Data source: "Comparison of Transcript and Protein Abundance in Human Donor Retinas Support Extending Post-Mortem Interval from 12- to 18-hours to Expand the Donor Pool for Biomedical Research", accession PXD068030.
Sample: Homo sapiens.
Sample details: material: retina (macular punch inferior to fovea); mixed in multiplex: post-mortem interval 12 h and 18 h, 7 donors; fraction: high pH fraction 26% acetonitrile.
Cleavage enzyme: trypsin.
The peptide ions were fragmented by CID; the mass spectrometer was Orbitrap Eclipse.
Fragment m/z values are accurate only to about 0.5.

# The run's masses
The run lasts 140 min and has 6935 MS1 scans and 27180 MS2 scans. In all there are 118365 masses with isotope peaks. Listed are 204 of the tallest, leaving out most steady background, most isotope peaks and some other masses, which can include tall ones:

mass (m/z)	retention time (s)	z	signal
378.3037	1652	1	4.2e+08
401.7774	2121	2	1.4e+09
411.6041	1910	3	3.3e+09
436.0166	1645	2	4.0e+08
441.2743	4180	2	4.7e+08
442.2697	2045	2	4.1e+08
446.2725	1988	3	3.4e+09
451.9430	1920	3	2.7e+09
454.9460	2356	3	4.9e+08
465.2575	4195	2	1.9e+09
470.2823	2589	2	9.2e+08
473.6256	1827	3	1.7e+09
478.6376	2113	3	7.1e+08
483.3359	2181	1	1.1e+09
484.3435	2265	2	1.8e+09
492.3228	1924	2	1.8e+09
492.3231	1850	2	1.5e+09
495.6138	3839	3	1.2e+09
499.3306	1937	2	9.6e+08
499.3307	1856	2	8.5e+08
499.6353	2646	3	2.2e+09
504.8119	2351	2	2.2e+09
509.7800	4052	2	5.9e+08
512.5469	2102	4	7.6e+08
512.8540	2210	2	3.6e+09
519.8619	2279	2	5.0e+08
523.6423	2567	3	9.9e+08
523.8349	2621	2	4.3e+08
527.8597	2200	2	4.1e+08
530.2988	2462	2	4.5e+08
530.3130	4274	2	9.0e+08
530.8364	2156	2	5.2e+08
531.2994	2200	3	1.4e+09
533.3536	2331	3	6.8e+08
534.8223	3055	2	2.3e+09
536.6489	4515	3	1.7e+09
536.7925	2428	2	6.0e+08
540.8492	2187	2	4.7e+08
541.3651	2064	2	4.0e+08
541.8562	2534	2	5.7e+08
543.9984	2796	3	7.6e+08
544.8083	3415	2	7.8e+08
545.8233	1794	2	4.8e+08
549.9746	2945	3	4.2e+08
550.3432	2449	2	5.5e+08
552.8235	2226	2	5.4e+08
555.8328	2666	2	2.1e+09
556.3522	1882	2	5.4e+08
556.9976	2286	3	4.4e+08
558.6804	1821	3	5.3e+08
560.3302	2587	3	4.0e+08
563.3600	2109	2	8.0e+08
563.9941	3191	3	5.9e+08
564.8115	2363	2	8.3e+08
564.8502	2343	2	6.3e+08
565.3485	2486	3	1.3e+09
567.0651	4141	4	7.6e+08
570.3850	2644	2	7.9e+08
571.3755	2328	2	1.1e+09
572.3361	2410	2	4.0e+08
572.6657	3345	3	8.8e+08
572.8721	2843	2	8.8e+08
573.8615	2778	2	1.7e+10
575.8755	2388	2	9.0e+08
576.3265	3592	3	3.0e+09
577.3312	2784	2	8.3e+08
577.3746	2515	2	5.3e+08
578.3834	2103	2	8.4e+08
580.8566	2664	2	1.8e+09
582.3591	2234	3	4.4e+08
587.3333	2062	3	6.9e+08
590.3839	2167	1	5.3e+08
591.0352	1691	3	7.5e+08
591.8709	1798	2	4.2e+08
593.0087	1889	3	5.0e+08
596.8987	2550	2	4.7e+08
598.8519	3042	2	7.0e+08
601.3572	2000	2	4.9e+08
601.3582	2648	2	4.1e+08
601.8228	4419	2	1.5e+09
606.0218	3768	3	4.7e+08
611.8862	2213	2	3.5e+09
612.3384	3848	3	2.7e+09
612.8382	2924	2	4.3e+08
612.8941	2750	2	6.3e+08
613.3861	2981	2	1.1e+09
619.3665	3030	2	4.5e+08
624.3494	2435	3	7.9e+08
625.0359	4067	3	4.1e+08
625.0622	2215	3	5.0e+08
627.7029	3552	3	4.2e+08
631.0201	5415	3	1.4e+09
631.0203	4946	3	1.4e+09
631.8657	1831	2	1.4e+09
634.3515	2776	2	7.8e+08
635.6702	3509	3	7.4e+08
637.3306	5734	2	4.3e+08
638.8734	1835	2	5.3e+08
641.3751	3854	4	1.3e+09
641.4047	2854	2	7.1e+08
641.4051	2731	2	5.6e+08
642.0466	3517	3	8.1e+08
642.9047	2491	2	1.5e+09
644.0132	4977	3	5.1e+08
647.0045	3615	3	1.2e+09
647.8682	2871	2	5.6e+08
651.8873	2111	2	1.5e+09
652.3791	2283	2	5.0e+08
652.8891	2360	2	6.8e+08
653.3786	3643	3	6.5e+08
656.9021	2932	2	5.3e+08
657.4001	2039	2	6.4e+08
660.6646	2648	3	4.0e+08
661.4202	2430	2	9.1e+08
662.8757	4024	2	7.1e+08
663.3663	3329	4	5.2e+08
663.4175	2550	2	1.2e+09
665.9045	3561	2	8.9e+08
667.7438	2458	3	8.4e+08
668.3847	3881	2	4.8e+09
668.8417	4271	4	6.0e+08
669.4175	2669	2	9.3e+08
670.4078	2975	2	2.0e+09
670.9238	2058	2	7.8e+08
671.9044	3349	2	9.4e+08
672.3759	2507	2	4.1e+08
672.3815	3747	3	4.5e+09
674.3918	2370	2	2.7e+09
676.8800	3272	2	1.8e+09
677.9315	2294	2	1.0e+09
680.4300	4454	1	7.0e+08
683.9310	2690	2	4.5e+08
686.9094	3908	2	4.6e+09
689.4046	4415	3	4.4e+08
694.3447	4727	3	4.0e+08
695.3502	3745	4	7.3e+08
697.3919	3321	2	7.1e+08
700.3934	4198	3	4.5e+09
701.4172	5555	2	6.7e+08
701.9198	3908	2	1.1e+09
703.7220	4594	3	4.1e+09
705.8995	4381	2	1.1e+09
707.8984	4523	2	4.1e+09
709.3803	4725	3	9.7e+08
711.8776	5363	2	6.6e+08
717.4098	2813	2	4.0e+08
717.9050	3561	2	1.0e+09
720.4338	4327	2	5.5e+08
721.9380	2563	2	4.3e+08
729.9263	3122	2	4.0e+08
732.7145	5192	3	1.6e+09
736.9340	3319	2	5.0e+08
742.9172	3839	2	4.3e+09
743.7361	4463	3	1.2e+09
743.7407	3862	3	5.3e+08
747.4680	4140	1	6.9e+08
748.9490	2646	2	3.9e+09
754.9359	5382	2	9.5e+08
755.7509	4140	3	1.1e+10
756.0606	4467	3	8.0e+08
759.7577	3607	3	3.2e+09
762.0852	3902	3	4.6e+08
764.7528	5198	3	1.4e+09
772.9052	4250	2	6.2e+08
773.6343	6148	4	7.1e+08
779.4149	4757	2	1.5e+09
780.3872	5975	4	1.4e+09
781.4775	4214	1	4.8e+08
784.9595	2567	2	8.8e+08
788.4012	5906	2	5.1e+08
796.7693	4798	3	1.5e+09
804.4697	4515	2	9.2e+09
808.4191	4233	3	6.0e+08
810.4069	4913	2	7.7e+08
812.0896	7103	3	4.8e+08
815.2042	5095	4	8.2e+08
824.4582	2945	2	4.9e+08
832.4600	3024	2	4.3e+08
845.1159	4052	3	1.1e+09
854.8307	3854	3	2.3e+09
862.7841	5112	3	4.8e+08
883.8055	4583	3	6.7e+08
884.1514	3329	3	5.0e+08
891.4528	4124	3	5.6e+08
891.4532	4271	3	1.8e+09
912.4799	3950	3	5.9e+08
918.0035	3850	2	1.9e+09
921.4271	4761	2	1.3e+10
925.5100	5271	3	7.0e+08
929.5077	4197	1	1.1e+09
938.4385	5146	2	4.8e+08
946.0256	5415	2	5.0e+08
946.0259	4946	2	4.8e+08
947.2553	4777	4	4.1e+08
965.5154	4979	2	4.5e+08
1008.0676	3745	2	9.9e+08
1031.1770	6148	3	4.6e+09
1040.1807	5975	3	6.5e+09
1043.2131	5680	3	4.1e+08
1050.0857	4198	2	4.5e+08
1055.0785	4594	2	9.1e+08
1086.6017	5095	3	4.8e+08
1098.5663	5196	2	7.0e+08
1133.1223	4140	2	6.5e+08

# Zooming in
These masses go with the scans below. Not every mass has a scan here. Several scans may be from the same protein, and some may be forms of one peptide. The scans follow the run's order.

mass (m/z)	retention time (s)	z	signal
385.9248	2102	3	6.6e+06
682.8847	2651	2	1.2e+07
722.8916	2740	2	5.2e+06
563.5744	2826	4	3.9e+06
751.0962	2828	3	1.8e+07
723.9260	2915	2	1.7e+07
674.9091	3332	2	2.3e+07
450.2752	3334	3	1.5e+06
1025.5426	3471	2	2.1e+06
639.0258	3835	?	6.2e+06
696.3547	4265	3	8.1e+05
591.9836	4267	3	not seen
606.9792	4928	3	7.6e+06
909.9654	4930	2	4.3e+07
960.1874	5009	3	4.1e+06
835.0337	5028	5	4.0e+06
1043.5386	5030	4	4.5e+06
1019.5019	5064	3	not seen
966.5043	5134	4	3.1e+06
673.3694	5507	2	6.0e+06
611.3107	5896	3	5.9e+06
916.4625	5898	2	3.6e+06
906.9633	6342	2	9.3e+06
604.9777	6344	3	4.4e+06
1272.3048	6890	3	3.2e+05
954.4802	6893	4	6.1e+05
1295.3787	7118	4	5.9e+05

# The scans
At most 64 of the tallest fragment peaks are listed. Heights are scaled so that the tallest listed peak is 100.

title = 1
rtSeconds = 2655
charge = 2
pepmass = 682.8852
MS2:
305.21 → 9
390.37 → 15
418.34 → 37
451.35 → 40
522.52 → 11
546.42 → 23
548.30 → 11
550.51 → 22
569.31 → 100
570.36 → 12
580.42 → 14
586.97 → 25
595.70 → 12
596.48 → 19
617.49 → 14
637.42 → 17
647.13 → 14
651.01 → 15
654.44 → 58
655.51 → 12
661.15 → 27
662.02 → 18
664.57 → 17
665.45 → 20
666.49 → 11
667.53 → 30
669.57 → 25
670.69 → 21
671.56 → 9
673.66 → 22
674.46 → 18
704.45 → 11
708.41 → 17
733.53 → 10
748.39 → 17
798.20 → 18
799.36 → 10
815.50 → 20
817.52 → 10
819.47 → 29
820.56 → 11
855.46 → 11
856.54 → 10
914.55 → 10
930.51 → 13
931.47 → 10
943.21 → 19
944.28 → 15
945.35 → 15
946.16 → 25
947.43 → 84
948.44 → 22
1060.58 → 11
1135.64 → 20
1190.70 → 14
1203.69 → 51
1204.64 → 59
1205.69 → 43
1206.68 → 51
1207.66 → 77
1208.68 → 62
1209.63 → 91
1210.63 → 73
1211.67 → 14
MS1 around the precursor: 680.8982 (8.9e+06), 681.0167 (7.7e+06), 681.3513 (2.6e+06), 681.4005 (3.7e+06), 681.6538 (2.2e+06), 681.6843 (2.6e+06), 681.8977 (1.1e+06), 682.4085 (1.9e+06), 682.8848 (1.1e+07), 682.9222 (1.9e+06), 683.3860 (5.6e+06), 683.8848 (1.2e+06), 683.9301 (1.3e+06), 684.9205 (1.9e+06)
Candidate sequences:
#1 [+304.2071]-IQASLGGC[+57.0215]VR - almost certain, 99%
Fragment assignments:
947.43,y9
418.34,b1
819.47,y8
546.42,b2
948.44,y9 iso1
748.39,y7
390.37,a1
617.49,b3
1190.70,b9
930.51,y9-NH3
704.45,b4
820.56,y8 iso1
548.30,y5
817.52,b5
914.55,b7-NH3
931.47,y9-NH3 iso1

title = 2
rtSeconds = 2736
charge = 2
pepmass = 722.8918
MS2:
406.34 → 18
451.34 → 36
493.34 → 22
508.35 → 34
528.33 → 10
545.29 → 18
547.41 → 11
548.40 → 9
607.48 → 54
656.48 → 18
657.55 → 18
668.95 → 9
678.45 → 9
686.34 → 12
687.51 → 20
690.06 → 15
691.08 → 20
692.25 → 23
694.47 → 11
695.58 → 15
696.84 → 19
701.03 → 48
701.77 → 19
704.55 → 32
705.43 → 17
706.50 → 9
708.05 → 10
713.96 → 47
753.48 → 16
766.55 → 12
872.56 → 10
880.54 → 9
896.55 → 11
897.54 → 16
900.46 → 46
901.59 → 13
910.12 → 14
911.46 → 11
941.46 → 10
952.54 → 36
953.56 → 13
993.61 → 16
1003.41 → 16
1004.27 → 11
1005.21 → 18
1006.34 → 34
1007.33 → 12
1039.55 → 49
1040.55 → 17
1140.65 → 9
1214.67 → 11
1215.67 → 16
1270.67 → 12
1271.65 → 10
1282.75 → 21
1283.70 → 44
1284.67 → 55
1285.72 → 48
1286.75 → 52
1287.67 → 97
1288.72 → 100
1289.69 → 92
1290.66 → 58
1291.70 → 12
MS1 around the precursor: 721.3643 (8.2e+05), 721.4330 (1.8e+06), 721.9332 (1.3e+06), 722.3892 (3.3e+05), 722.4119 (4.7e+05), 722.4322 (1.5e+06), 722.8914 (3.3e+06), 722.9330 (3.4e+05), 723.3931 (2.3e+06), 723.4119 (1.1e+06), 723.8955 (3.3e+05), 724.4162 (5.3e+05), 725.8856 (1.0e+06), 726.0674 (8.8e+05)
Candidate sequences:
#1 [+304.2071]-TSPYFPTTAR - highly likely, 90%
Fragment assignments:
1039.55,y9
713.96,precursor-H2O 2+
900.46,b5
952.54,y8
493.34,b2
545.29,y5
406.34,b1
1040.55,y9 iso1
753.48,b4
901.59,b5 iso1
953.56,y8 iso1
1270.67,b9
872.56,a5
1271.65,b9 iso1
528.33,y5-NH3

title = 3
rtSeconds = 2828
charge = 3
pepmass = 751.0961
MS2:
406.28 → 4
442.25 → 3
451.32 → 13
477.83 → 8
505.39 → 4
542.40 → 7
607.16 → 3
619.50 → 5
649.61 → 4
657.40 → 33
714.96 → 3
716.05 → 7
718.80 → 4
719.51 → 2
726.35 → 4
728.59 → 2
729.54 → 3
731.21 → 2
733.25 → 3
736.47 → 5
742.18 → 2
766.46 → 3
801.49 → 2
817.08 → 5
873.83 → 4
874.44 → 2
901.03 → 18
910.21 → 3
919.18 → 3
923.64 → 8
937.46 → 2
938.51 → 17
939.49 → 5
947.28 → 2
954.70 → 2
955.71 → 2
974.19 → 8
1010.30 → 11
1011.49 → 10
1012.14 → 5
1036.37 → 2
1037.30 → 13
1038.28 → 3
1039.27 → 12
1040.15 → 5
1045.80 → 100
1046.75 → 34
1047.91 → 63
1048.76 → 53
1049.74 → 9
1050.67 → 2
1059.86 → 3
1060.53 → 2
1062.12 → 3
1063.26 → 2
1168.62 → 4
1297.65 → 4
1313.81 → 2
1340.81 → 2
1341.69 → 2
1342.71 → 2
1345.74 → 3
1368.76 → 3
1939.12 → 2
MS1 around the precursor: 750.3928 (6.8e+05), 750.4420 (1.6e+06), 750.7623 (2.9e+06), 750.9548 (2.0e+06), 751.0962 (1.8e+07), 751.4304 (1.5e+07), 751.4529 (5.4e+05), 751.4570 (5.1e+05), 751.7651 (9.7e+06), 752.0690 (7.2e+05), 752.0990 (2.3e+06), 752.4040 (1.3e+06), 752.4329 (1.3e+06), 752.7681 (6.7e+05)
Candidate sequences:
#1 [+304.2071]-TVNFGDTEEAK[+304.2071]K[+304.2071] - almost certain, 99%
Fragment assignments:
657.40,y6 2+
901.03,b11 2+
938.51,b6
451.32,y1
1039.27,b7
923.64,y11 2+
477.83,y3 2+
542.40,y4 2+
1040.15,b7 iso1
817.08,y9 2+
939.49,b6 iso1
619.50,b3
505.39,b2
1168.62,b8
406.28,b1
1297.65,b9
714.96,y7 2+
1368.76,b10
766.46,b4
1313.81,y6
954.70,y3

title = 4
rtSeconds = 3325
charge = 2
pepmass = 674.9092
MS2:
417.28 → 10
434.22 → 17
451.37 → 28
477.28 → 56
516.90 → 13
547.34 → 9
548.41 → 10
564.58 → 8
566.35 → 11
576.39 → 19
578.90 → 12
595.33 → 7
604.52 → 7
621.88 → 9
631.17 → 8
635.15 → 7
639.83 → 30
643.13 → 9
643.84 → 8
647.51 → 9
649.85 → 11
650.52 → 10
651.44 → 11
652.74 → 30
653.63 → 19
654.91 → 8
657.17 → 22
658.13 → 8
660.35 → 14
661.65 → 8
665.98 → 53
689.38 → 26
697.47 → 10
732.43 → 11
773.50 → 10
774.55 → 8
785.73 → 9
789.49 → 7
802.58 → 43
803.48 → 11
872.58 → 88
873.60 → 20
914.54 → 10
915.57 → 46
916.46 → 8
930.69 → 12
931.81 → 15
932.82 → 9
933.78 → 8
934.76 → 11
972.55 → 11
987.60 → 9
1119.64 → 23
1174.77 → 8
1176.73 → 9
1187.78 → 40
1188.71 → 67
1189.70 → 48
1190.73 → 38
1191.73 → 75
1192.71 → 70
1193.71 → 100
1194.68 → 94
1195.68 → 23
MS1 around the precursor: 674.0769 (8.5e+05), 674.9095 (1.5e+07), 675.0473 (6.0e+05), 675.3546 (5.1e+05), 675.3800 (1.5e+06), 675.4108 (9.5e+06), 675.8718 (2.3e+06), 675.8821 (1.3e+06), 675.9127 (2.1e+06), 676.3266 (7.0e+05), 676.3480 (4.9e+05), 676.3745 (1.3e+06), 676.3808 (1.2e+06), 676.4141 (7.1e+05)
Candidate sequences:
#1 [+304.2071]-GDVILIGTTR - almost certain, 99%
Fragment assignments:
872.58,y8
477.28,b2
665.98,precursor-H2O 2+
915.57,b6
802.58,b5
689.38,b4
873.60,y8 iso1
576.39,b3
434.22,y4
660.35,y6
972.55,b7
803.48,b5 iso1
548.41,a3
773.50,y7
987.60,y9
547.34,y5
1174.77,b9
916.46,b6 iso1

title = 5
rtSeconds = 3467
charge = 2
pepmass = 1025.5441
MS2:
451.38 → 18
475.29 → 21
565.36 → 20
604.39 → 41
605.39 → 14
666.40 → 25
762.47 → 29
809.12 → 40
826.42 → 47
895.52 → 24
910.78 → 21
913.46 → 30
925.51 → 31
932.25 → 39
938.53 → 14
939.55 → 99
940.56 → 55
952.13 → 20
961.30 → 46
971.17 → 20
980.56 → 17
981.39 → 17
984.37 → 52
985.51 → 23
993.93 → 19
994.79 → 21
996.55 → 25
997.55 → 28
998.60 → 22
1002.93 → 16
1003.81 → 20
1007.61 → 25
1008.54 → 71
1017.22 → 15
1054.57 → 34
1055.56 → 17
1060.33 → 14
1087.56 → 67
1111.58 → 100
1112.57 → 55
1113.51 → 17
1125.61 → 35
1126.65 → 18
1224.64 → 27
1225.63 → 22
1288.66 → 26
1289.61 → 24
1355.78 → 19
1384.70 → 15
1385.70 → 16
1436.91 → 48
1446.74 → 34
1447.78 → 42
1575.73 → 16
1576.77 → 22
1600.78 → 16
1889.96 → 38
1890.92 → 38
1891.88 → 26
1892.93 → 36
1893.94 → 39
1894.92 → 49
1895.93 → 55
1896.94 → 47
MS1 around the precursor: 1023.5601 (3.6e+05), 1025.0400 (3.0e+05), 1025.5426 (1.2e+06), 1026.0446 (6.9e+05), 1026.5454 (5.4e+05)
Candidate sequences:
#1 [+304.2071]-GIEGTYADLC[+57.0215]TNK[+304.2071] - almost certain, 99%
Fragment assignments:
1111.58,b8
939.55,y5
1112.57,b8 iso1
940.56,y5 iso1
826.42,y4
604.39,b3
1125.61,y7
1054.57,y6
1446.74,y10
925.51,b6
762.47,b5
1224.64,b9
1288.66,y8
996.55,b7
666.40,y3
1289.61,y8 iso1
1225.63,b9 iso1
475.29,b2
565.36,y2
1126.65,y7 iso1
451.38,y1
1055.56,y6 iso1
1575.73,y11
1384.70,b10
605.39,b3 iso1

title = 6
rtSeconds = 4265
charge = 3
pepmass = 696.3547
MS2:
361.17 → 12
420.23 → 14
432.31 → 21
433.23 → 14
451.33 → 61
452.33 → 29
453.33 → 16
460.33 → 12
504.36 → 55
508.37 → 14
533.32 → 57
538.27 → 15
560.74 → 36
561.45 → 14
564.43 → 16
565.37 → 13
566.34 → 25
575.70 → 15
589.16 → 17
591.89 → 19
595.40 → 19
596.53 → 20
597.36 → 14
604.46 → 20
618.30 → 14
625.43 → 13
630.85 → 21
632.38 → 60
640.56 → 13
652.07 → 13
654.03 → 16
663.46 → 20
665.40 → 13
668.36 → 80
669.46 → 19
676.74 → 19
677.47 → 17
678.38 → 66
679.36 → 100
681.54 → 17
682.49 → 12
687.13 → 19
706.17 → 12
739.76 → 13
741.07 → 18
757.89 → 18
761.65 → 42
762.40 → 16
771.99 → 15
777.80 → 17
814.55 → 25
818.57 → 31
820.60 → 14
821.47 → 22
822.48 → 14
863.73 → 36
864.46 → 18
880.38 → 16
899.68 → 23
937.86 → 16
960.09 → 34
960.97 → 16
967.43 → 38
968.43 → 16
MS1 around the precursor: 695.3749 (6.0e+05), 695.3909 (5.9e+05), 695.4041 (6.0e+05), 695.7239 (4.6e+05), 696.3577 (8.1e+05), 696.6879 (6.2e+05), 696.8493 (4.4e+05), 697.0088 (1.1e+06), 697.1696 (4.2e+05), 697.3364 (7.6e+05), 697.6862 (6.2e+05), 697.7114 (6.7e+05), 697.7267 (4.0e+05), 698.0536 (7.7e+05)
Candidate sequences:
#1 [+304.2071]-QPYQWLSYQEVADR - highly likely, 90%
Fragment assignments:
967.43,y8
863.73,b11 2+
814.55,b10 2+
899.68,b12 2+
821.47,b4
604.46,b7 2+
589.16,y5
968.43,y8 iso1
880.38,y7
822.48,b4 iso1
665.40,a3
361.17,y3
460.33,y4

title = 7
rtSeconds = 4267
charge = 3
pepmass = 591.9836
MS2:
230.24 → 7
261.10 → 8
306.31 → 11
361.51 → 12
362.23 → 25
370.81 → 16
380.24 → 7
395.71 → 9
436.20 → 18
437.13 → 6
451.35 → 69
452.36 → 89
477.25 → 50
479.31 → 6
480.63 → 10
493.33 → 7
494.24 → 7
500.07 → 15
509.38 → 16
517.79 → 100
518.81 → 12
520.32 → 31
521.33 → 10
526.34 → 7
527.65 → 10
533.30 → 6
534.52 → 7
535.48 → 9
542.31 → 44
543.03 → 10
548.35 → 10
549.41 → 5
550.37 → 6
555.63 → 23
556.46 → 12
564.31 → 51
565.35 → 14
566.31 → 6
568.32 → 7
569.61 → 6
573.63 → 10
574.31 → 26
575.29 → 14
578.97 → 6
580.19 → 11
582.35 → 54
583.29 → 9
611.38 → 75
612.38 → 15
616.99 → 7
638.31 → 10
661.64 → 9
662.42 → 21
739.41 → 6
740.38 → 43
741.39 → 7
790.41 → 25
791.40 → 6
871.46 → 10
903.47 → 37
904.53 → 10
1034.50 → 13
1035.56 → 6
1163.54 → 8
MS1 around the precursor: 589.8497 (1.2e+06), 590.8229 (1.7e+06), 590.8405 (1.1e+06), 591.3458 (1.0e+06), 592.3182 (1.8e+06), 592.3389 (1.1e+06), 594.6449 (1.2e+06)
Candidate sequences:
#1 [+304.2071]-DLEQLMEC[+57.0215]K[+304.2071] - almost certain, 99%
Fragment assignments:
517.79,b6 2+
452.36,b5 2+
611.38,y2
451.35,y1
582.35,b7 2+
740.38,y3
903.47,b5
790.41,b4
662.42,b3 or b8 2+
436.20,y4 2+
370.81,y3 2+
612.38,y2 iso1
1034.50,b6
306.31,y2 2+
904.53,b5 iso1
871.46,y4
395.71,b4 2+
1163.54,b7
741.39,y3 iso1
791.40,b4 iso1
1035.56,b6 iso1
533.30,b2

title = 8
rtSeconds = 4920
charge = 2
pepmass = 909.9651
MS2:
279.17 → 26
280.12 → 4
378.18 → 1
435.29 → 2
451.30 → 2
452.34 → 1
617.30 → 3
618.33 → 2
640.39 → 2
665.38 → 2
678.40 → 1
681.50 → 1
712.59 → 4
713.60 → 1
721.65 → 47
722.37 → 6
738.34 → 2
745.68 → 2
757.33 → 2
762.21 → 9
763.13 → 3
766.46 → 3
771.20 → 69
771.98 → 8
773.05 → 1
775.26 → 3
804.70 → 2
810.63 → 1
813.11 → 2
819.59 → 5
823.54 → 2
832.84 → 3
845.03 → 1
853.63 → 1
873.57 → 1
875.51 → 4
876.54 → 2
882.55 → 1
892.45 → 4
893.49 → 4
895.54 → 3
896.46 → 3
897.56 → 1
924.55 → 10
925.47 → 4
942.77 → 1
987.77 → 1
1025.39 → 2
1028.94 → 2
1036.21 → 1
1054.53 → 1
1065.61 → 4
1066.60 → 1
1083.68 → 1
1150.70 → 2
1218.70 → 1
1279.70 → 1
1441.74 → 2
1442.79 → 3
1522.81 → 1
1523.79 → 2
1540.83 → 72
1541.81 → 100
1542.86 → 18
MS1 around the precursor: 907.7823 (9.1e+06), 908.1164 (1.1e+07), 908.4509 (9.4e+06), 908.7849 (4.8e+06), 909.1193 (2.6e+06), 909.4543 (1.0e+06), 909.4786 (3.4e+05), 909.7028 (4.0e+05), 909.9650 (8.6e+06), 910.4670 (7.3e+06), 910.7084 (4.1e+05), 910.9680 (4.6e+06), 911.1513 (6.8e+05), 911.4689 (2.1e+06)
Candidate sequences:
#1 [+304.2071]-FNVTGTPEQYVPY - almost certain, 99%
Fragment assignments:
1540.83,b11
279.17,y2
924.55,b6
925.47,b6 iso1
895.54,y7
766.46,b4
1441.74,b10
665.38,b3
378.18,y3

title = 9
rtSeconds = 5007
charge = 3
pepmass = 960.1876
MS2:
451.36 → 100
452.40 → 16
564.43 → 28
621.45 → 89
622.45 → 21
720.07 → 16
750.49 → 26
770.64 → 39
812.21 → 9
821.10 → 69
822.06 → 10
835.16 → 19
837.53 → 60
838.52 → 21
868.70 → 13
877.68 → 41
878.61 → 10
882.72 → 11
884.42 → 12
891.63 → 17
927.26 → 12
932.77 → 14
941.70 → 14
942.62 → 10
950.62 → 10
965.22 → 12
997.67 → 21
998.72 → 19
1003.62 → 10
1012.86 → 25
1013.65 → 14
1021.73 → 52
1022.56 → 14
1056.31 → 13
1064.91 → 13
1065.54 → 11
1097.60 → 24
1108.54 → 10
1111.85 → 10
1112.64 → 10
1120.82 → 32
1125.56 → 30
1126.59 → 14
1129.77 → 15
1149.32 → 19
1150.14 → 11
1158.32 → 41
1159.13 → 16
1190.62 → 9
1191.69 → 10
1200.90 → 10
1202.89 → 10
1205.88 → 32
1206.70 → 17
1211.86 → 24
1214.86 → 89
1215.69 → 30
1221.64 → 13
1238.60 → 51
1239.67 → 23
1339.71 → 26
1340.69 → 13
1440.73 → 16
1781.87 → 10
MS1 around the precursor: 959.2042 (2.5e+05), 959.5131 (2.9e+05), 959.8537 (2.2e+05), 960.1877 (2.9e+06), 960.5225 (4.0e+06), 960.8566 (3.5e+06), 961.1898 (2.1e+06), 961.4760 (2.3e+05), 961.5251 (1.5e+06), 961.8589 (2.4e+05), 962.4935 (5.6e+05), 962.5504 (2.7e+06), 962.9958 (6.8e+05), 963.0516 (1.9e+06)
Candidate sequences:
#1 TLNQPDSQLQLTTGNGLFLSEGLK[+304.2071] - almost certain, 99%
Fragment assignments:
451.36,y1
621.45,y3
1214.86,b23 2+
821.10,y13 2+
837.53,y5
1021.73,b19 2+
1238.60,b11
1158.32,b22 2+
877.68,y14 2+
770.64,y12 2+
1120.82,b21-H2O 2+
1205.88,b23-H2O 2+
1125.56,b10
564.43,y2
1339.71,b12
750.49,y4
1211.86,y20 2+
1097.60,y7 or a10
1239.67,b11 iso1
838.52,y5 iso1
622.45,y3 iso1
1149.32,b22-H2O 2+
835.16,b16 2+
891.63,b17 2+
720.07,y11 2+
452.40,y1 iso1
1440.73,b13
1129.77,b21 2+
941.70,y15 2+
1126.59,b10 iso1
1340.69,b12 iso1
868.70,y14-H2O 2+
1056.31,b20-H2O 2+
1221.64,b11-NH3
884.42,b8
965.22,b18 2+
1065.54,b20 2+
950.62,y6
1781.87,b17
1108.54,b10-NH3

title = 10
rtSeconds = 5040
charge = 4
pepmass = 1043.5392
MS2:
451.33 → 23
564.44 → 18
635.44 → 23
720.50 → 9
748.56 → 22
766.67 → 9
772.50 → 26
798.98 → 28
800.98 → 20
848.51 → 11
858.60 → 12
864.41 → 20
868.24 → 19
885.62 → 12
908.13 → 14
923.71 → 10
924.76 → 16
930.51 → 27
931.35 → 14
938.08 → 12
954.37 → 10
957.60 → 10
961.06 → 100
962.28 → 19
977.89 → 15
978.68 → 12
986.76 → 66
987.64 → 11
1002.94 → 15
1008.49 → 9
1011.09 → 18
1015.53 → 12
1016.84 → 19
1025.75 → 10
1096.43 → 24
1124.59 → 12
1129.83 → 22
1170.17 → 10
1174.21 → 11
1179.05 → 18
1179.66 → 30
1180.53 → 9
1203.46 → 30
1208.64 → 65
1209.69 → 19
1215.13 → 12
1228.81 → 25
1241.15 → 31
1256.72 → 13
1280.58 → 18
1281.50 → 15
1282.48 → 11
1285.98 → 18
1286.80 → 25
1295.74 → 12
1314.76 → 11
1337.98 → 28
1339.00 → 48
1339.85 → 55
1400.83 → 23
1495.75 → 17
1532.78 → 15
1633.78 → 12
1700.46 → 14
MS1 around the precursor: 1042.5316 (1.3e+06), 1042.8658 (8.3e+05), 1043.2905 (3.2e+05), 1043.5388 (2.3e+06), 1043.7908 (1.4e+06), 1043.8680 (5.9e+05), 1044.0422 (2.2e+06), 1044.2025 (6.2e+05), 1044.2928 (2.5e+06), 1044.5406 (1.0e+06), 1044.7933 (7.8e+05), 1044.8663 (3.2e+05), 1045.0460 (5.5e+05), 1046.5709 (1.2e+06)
Candidate sequences:
#1 [+304.2071]-VTSQQFEAEAADEK[+304.2071]DVVDNDEGNWLHAIK[+304.2071] - almost certain, 99%
Fragment assignments:
1241.15,b28 3+
1203.46,b27 3+
772.50,y4
1228.81,b17 2+
1400.83,b20 2+
451.33,y1
635.44,y3
1129.83,b15 2+
800.98,y11 2+
864.41,y17 3+
1016.84,y22 3+
564.44,y2
1179.05,b16 2+
908.13,y13 2+
1700.46,b25 2+
1124.59,b7
885.62,y5
1295.74,y17 2+
848.51,b5
957.60,y14 2+
1170.17,b16-H2O 2+
720.50,b4

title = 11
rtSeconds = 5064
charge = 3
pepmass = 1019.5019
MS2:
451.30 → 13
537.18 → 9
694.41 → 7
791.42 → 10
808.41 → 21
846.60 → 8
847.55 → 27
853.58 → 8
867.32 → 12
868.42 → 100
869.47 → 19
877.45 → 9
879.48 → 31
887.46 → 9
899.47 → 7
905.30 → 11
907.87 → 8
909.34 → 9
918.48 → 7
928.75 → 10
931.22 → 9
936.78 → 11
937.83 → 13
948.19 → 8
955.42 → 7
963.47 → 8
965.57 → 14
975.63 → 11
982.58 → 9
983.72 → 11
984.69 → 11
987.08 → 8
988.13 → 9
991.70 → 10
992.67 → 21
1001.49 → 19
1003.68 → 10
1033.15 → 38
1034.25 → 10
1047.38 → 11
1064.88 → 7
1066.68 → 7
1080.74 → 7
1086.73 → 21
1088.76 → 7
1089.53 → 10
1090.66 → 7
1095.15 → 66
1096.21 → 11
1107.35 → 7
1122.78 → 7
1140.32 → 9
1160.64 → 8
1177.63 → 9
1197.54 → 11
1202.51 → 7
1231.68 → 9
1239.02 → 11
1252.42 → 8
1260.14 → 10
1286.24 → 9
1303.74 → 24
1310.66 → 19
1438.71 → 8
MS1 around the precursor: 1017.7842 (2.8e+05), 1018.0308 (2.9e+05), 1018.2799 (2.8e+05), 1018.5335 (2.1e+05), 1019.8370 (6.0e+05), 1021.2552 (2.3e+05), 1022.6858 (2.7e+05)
Candidate sequences:
#1 [+304.2071]-YGDEVPGPEMENAWNALANNEK[+304.2071] - highly likely, 90%
Fragment assignments:
868.42,b5
1095.15,y17 2+
1033.15,b16 2+
879.48,y5
847.55,b13 2+
1303.74,b21 2+
808.41,y4
992.67,y6
869.47,b5 iso1
965.57,b6
451.30,y1
1239.02,b20 2+
1089.53,b17 2+
791.42,y4-NH3
1177.63,y8
1286.24,y21-H2O 2+
1160.64,y8-NH3
694.41,y3
1080.74,b17-H2O 2+

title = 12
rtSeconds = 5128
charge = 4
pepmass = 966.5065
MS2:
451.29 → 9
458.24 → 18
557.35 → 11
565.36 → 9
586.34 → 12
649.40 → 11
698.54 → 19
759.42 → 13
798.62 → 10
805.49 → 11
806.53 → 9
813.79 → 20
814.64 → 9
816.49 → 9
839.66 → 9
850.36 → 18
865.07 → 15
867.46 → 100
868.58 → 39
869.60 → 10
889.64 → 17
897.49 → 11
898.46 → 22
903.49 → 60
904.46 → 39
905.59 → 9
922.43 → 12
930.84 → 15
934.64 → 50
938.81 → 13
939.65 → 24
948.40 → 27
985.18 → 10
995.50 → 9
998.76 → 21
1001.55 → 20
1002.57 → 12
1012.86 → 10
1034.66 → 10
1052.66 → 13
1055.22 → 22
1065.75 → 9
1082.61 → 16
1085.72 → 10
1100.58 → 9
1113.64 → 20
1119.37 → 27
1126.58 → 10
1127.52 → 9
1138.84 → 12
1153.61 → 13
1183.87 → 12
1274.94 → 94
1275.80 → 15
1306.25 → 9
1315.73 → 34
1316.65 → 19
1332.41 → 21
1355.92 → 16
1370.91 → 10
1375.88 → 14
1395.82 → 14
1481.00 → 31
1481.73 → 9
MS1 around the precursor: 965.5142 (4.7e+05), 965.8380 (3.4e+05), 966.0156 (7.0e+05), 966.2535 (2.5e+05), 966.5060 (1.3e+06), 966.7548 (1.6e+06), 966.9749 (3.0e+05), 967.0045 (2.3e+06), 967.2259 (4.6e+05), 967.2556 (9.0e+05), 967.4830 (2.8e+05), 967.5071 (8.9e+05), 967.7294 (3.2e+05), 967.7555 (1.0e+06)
Candidate sequences:
#1 [+304.2071]-DGDGVPGGGPLSPARTQEIQENLLSLEETM[+15.9949]K[+304.2071] - about even, 45%
Fragment assignments:
1481.00,y24 2+
1119.37,b20 2+
1055.22,b19 2+
998.76,b18 2+
1113.64,b10 or y16 2+
1375.88,y21 2+
1052.66,y6-H2O
1183.87,b21 2+
649.40,b4
451.29,y1
1481.73,b14

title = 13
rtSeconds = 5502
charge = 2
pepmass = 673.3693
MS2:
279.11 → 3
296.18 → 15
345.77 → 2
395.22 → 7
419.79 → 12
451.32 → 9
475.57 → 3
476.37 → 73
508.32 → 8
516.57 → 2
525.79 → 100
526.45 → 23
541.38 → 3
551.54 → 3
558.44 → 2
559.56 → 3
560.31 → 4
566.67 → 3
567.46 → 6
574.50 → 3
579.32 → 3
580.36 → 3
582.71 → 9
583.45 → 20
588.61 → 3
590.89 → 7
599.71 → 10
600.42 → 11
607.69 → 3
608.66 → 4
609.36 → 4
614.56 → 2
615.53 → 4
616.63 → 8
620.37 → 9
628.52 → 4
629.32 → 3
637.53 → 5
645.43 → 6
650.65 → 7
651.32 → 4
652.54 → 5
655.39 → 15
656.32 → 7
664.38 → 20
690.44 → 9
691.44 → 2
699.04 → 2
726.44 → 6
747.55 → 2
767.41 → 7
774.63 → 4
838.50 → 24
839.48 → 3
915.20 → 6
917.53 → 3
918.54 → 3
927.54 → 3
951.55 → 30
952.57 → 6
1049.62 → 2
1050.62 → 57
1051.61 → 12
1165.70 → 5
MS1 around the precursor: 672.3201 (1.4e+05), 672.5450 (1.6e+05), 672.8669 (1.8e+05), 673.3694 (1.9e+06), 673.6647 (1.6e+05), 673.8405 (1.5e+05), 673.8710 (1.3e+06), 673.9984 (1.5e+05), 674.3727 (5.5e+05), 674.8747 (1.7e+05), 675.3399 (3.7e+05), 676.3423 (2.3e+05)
Candidate sequences:
#1 [+304.2071]-DTVFALVNY - almost certain, 99%
Fragment assignments:
1050.62,b7
951.55,b6
838.50,b5
664.38,precursor-H2O 2+
296.18,y2
1051.61,b7 iso1
620.37,b3
508.32,y4
767.41,b4
395.22,y3
952.57,b6 iso1
726.44,y6
279.11,y2-NH3
839.48,b5 iso1
579.32,y5

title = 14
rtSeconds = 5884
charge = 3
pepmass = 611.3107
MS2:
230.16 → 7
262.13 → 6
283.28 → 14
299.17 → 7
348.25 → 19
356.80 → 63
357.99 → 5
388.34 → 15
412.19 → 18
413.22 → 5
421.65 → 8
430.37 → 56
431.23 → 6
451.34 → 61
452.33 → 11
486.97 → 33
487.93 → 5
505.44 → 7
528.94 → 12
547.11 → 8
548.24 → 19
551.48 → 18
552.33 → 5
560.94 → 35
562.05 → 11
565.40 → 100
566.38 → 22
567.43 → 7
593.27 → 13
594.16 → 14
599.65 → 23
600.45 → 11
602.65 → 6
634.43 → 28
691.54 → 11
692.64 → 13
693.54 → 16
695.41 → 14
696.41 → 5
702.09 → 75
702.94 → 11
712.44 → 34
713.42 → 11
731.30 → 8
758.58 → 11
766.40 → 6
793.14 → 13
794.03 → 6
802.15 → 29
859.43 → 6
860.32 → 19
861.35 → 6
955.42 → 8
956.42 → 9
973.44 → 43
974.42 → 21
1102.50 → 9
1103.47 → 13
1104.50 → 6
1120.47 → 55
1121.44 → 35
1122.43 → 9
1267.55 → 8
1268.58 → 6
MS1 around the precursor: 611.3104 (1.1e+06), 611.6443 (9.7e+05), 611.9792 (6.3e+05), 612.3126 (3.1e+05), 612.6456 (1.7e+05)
Candidate sequences:
#1 NDSIWDELFFNK[+304.2071] - almost certain, 99%
Fragment assignments:
565.40,y2
702.09,y8 2+
356.80,y3 2+
451.34,y1
1120.47,b9
973.44,b8
560.94,b9 2+
1121.44,b9 iso1
712.44,y3
486.97,y5 2+ or b8 2+
802.15,y10 2+
634.43,b10 2+
566.38,y2 iso1
974.42,b8 iso1
860.32,b7
412.19,b4-H2O
551.48,y6 2+
283.28,y2 2+
695.41,y3-NH3
1103.47,b9-NH3
793.14,y10-H2O 2+
452.33,y1 iso1
691.54,b11 2+
758.58,y9 2+
713.42,y3 iso1
1102.50,b9-H2O
956.42,b8-NH3
731.30,b6
421.65,b7-H2O 2+
1267.55,b10
955.42,b8-H2O
299.17,b3-H2O
230.16,b2
861.35,b7 iso1
1104.50,b9-NH3 iso1
1268.58,b10 iso1
696.41,y3-NH3 iso1

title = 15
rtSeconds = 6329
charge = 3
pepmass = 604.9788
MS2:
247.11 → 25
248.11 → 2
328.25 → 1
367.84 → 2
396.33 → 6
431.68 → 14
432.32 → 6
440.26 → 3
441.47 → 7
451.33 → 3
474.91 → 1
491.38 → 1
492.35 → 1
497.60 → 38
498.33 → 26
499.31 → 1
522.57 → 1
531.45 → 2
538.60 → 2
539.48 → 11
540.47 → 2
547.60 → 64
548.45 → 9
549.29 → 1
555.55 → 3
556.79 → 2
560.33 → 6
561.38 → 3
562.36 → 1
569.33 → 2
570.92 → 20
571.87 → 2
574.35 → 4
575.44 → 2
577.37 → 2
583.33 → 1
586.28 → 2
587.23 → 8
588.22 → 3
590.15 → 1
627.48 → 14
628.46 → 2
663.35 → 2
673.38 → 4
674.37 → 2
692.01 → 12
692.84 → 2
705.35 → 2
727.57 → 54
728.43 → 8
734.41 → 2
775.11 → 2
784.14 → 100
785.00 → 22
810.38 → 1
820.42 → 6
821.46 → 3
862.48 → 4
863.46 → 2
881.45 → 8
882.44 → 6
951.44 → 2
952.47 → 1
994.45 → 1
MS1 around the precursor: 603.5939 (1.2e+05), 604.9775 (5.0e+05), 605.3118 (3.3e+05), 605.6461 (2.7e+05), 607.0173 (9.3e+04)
Candidate sequences:
#1 [+304.2071]-GTEAAGAMFLEAIPM - highly likely, 90%
Fragment assignments:
784.14,b13 2+
727.57,b12 2+
497.60,b8 2+
247.11,y2
570.92,b9 2+
431.68,b7 2+
627.48,b10 2+
692.01,b11 2+
560.33,y5
820.42,y7
673.38,y6
862.48,b7
574.35,b3-H2O
821.46,y7 iso1
951.44,y8
863.46,b7 iso1
674.37,y6 iso1
575.44,b3-H2O iso1
952.47,y8 iso1

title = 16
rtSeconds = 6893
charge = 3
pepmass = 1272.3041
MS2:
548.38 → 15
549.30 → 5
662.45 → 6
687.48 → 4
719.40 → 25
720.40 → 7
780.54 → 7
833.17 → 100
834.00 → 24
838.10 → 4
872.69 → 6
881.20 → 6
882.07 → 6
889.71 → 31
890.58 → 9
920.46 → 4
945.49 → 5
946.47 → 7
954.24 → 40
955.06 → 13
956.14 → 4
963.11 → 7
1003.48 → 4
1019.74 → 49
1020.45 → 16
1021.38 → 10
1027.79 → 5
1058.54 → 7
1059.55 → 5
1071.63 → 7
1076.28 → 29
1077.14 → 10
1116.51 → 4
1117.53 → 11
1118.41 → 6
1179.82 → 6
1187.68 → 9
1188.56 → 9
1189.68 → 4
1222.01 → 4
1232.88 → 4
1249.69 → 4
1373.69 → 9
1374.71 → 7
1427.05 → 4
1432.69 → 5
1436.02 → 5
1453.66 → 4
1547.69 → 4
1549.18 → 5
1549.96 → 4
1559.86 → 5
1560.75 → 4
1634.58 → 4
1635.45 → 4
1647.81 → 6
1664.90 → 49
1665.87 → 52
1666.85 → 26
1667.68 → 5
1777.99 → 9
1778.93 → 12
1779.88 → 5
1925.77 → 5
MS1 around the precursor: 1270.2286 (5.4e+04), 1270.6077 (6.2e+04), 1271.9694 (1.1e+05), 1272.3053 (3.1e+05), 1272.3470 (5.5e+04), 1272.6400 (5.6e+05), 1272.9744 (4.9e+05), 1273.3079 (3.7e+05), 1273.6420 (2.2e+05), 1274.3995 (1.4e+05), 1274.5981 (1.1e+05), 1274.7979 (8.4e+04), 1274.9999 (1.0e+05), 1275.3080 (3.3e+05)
Candidate sequences:
#1 [+304.2071]-EGDIPEIEWWDSYIIPNGFDLTEENPK[+304.2071] - almost certain, 99%
Fragment assignments:
833.17,y12 2+
1665.87,y12 iso1
1019.74,b14 2+
1664.90,y12
954.24,b13-H2O 2+
889.71,y13 2+
1076.28,b15 2+
719.40,b4
548.38,y2
1778.93,y13 iso1
1117.53,y7-NH3
1777.99,y13
1187.68,b8
1373.69,b9
720.40,b4 iso1
1374.71,b9 iso1
963.11,b13 2+
1058.54,b7
662.45,y3
1118.41,y7-NH3 iso1
1647.81,y12-NH3
549.30,y2 iso1
1027.79,y15 2+
1559.86,b10
945.49,b6
1059.55,b7 iso1
1436.02,y21 2+
920.46,y5
1560.75,b10 iso1
1453.66,y10
1003.48,y6-H2O
1249.69,y8

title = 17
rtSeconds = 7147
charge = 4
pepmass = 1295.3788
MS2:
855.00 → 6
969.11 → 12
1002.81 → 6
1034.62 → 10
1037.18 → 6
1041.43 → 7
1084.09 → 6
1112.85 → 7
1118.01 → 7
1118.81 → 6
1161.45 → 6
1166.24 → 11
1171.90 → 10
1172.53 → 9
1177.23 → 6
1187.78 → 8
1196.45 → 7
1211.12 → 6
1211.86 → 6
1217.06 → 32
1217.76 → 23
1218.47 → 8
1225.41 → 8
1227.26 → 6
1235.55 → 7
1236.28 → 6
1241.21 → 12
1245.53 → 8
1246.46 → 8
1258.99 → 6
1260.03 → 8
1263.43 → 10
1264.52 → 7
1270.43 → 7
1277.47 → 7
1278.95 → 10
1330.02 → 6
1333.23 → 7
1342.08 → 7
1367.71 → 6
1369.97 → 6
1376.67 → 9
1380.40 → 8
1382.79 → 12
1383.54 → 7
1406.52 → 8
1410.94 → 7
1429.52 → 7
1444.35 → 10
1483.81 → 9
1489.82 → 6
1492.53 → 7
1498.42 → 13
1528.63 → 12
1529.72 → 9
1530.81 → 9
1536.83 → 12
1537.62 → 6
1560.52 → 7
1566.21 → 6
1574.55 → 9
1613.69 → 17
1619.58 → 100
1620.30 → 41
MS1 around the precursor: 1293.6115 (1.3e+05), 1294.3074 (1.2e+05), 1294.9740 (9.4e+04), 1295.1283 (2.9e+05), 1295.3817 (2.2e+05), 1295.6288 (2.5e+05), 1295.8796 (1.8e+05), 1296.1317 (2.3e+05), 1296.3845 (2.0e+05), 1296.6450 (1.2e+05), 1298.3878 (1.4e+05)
Candidate sequences: no confident match

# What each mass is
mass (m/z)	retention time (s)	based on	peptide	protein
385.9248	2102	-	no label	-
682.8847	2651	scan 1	[+304.2071]-IQASLGGC[+57.0215]VR	ACSL6
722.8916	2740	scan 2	[+304.2071]-TSPYFPTTAR	SLC4A4
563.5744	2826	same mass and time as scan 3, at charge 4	[+304.2071]-TVNFGDTEEAK[+304.2071]K[+304.2071]	SERPINA1
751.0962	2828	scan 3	[+304.2071]-TVNFGDTEEAK[+304.2071]K[+304.2071]	SERPINA1
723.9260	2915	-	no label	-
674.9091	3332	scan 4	[+304.2071]-GDVILIGTTR	EML1
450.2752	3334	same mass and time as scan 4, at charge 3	[+304.2071]-GDVILIGTTR	EML1
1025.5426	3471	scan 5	[+304.2071]-GIEGTYADLC[+57.0215]TNK[+304.2071]	ACSL6
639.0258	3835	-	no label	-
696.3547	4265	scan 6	[+304.2071]-QPYQWLSYQEVADR	ACSL6
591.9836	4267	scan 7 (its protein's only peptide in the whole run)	[+304.2071]-DLEQLMEC[+57.0215]K[+304.2071]	IFT81 (rests on one peptide)
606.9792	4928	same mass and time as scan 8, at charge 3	[+304.2071]-FNVTGTPEQYVPY	NDUFA12
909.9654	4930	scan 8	[+304.2071]-FNVTGTPEQYVPY	NDUFA12
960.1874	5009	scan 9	TLNQPDSQLQLTTGNGLFLSEGLK[+304.2071]	SERPINA1
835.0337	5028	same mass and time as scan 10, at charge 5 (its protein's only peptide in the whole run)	[+304.2071]-VTSQQFEAEAADEK[+304.2071]DVVDNDEGNWLHAIK[+304.2071]	TTC33 (rests on one peptide)
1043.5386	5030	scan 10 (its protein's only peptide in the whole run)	[+304.2071]-VTSQQFEAEAADEK[+304.2071]DVVDNDEGNWLHAIK[+304.2071]	TTC33 (rests on one peptide)
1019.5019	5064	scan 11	[+304.2071]-YGDEVPGPEMENAWNALANNEK[+304.2071]	FRY
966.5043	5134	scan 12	[+304.2071]-DGDGVPGGGPLSPARTQEIQENLLSLEETM[+15.9949]K[+304.2071] (only a guess)	ARHGEF1, if the peptide is right
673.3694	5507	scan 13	[+304.2071]-DTVFALVNY	SERPINA1
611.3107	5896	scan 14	NDSIWDELFFNK[+304.2071]	ACSL6
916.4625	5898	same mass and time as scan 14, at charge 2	NDSIWDELFFNK[+304.2071]	ACSL6
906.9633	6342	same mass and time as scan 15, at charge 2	[+304.2071]-GTEAAGAMFLEAIPM	SERPINA1
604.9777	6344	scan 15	[+304.2071]-GTEAAGAMFLEAIPM	SERPINA1
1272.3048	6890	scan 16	[+304.2071]-EGDIPEIEWWDSYIIPNGFDLTEENPK[+304.2071]	PRPF3
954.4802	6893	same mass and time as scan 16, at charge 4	[+304.2071]-EGDIPEIEWWDSYIIPNGFDLTEENPK[+304.2071]	PRPF3
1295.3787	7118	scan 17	no label	-

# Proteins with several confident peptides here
- Scans 1, 5, 6 and 14: 4 peptides of Long-chain-fatty-acid--CoA ligase 6 (ACSL6, Q9UKU0). These scans cover residues 116-129, 408-429 and 616-628 of its 697 residues.
- Scans 3, 9, 13 and 15: 4 peptides of Alpha-1-antitrypsin (SERPINA1, P01009). These scans cover residues 126-149, 168-179, 203-211 and 368-382 of its 418 residues.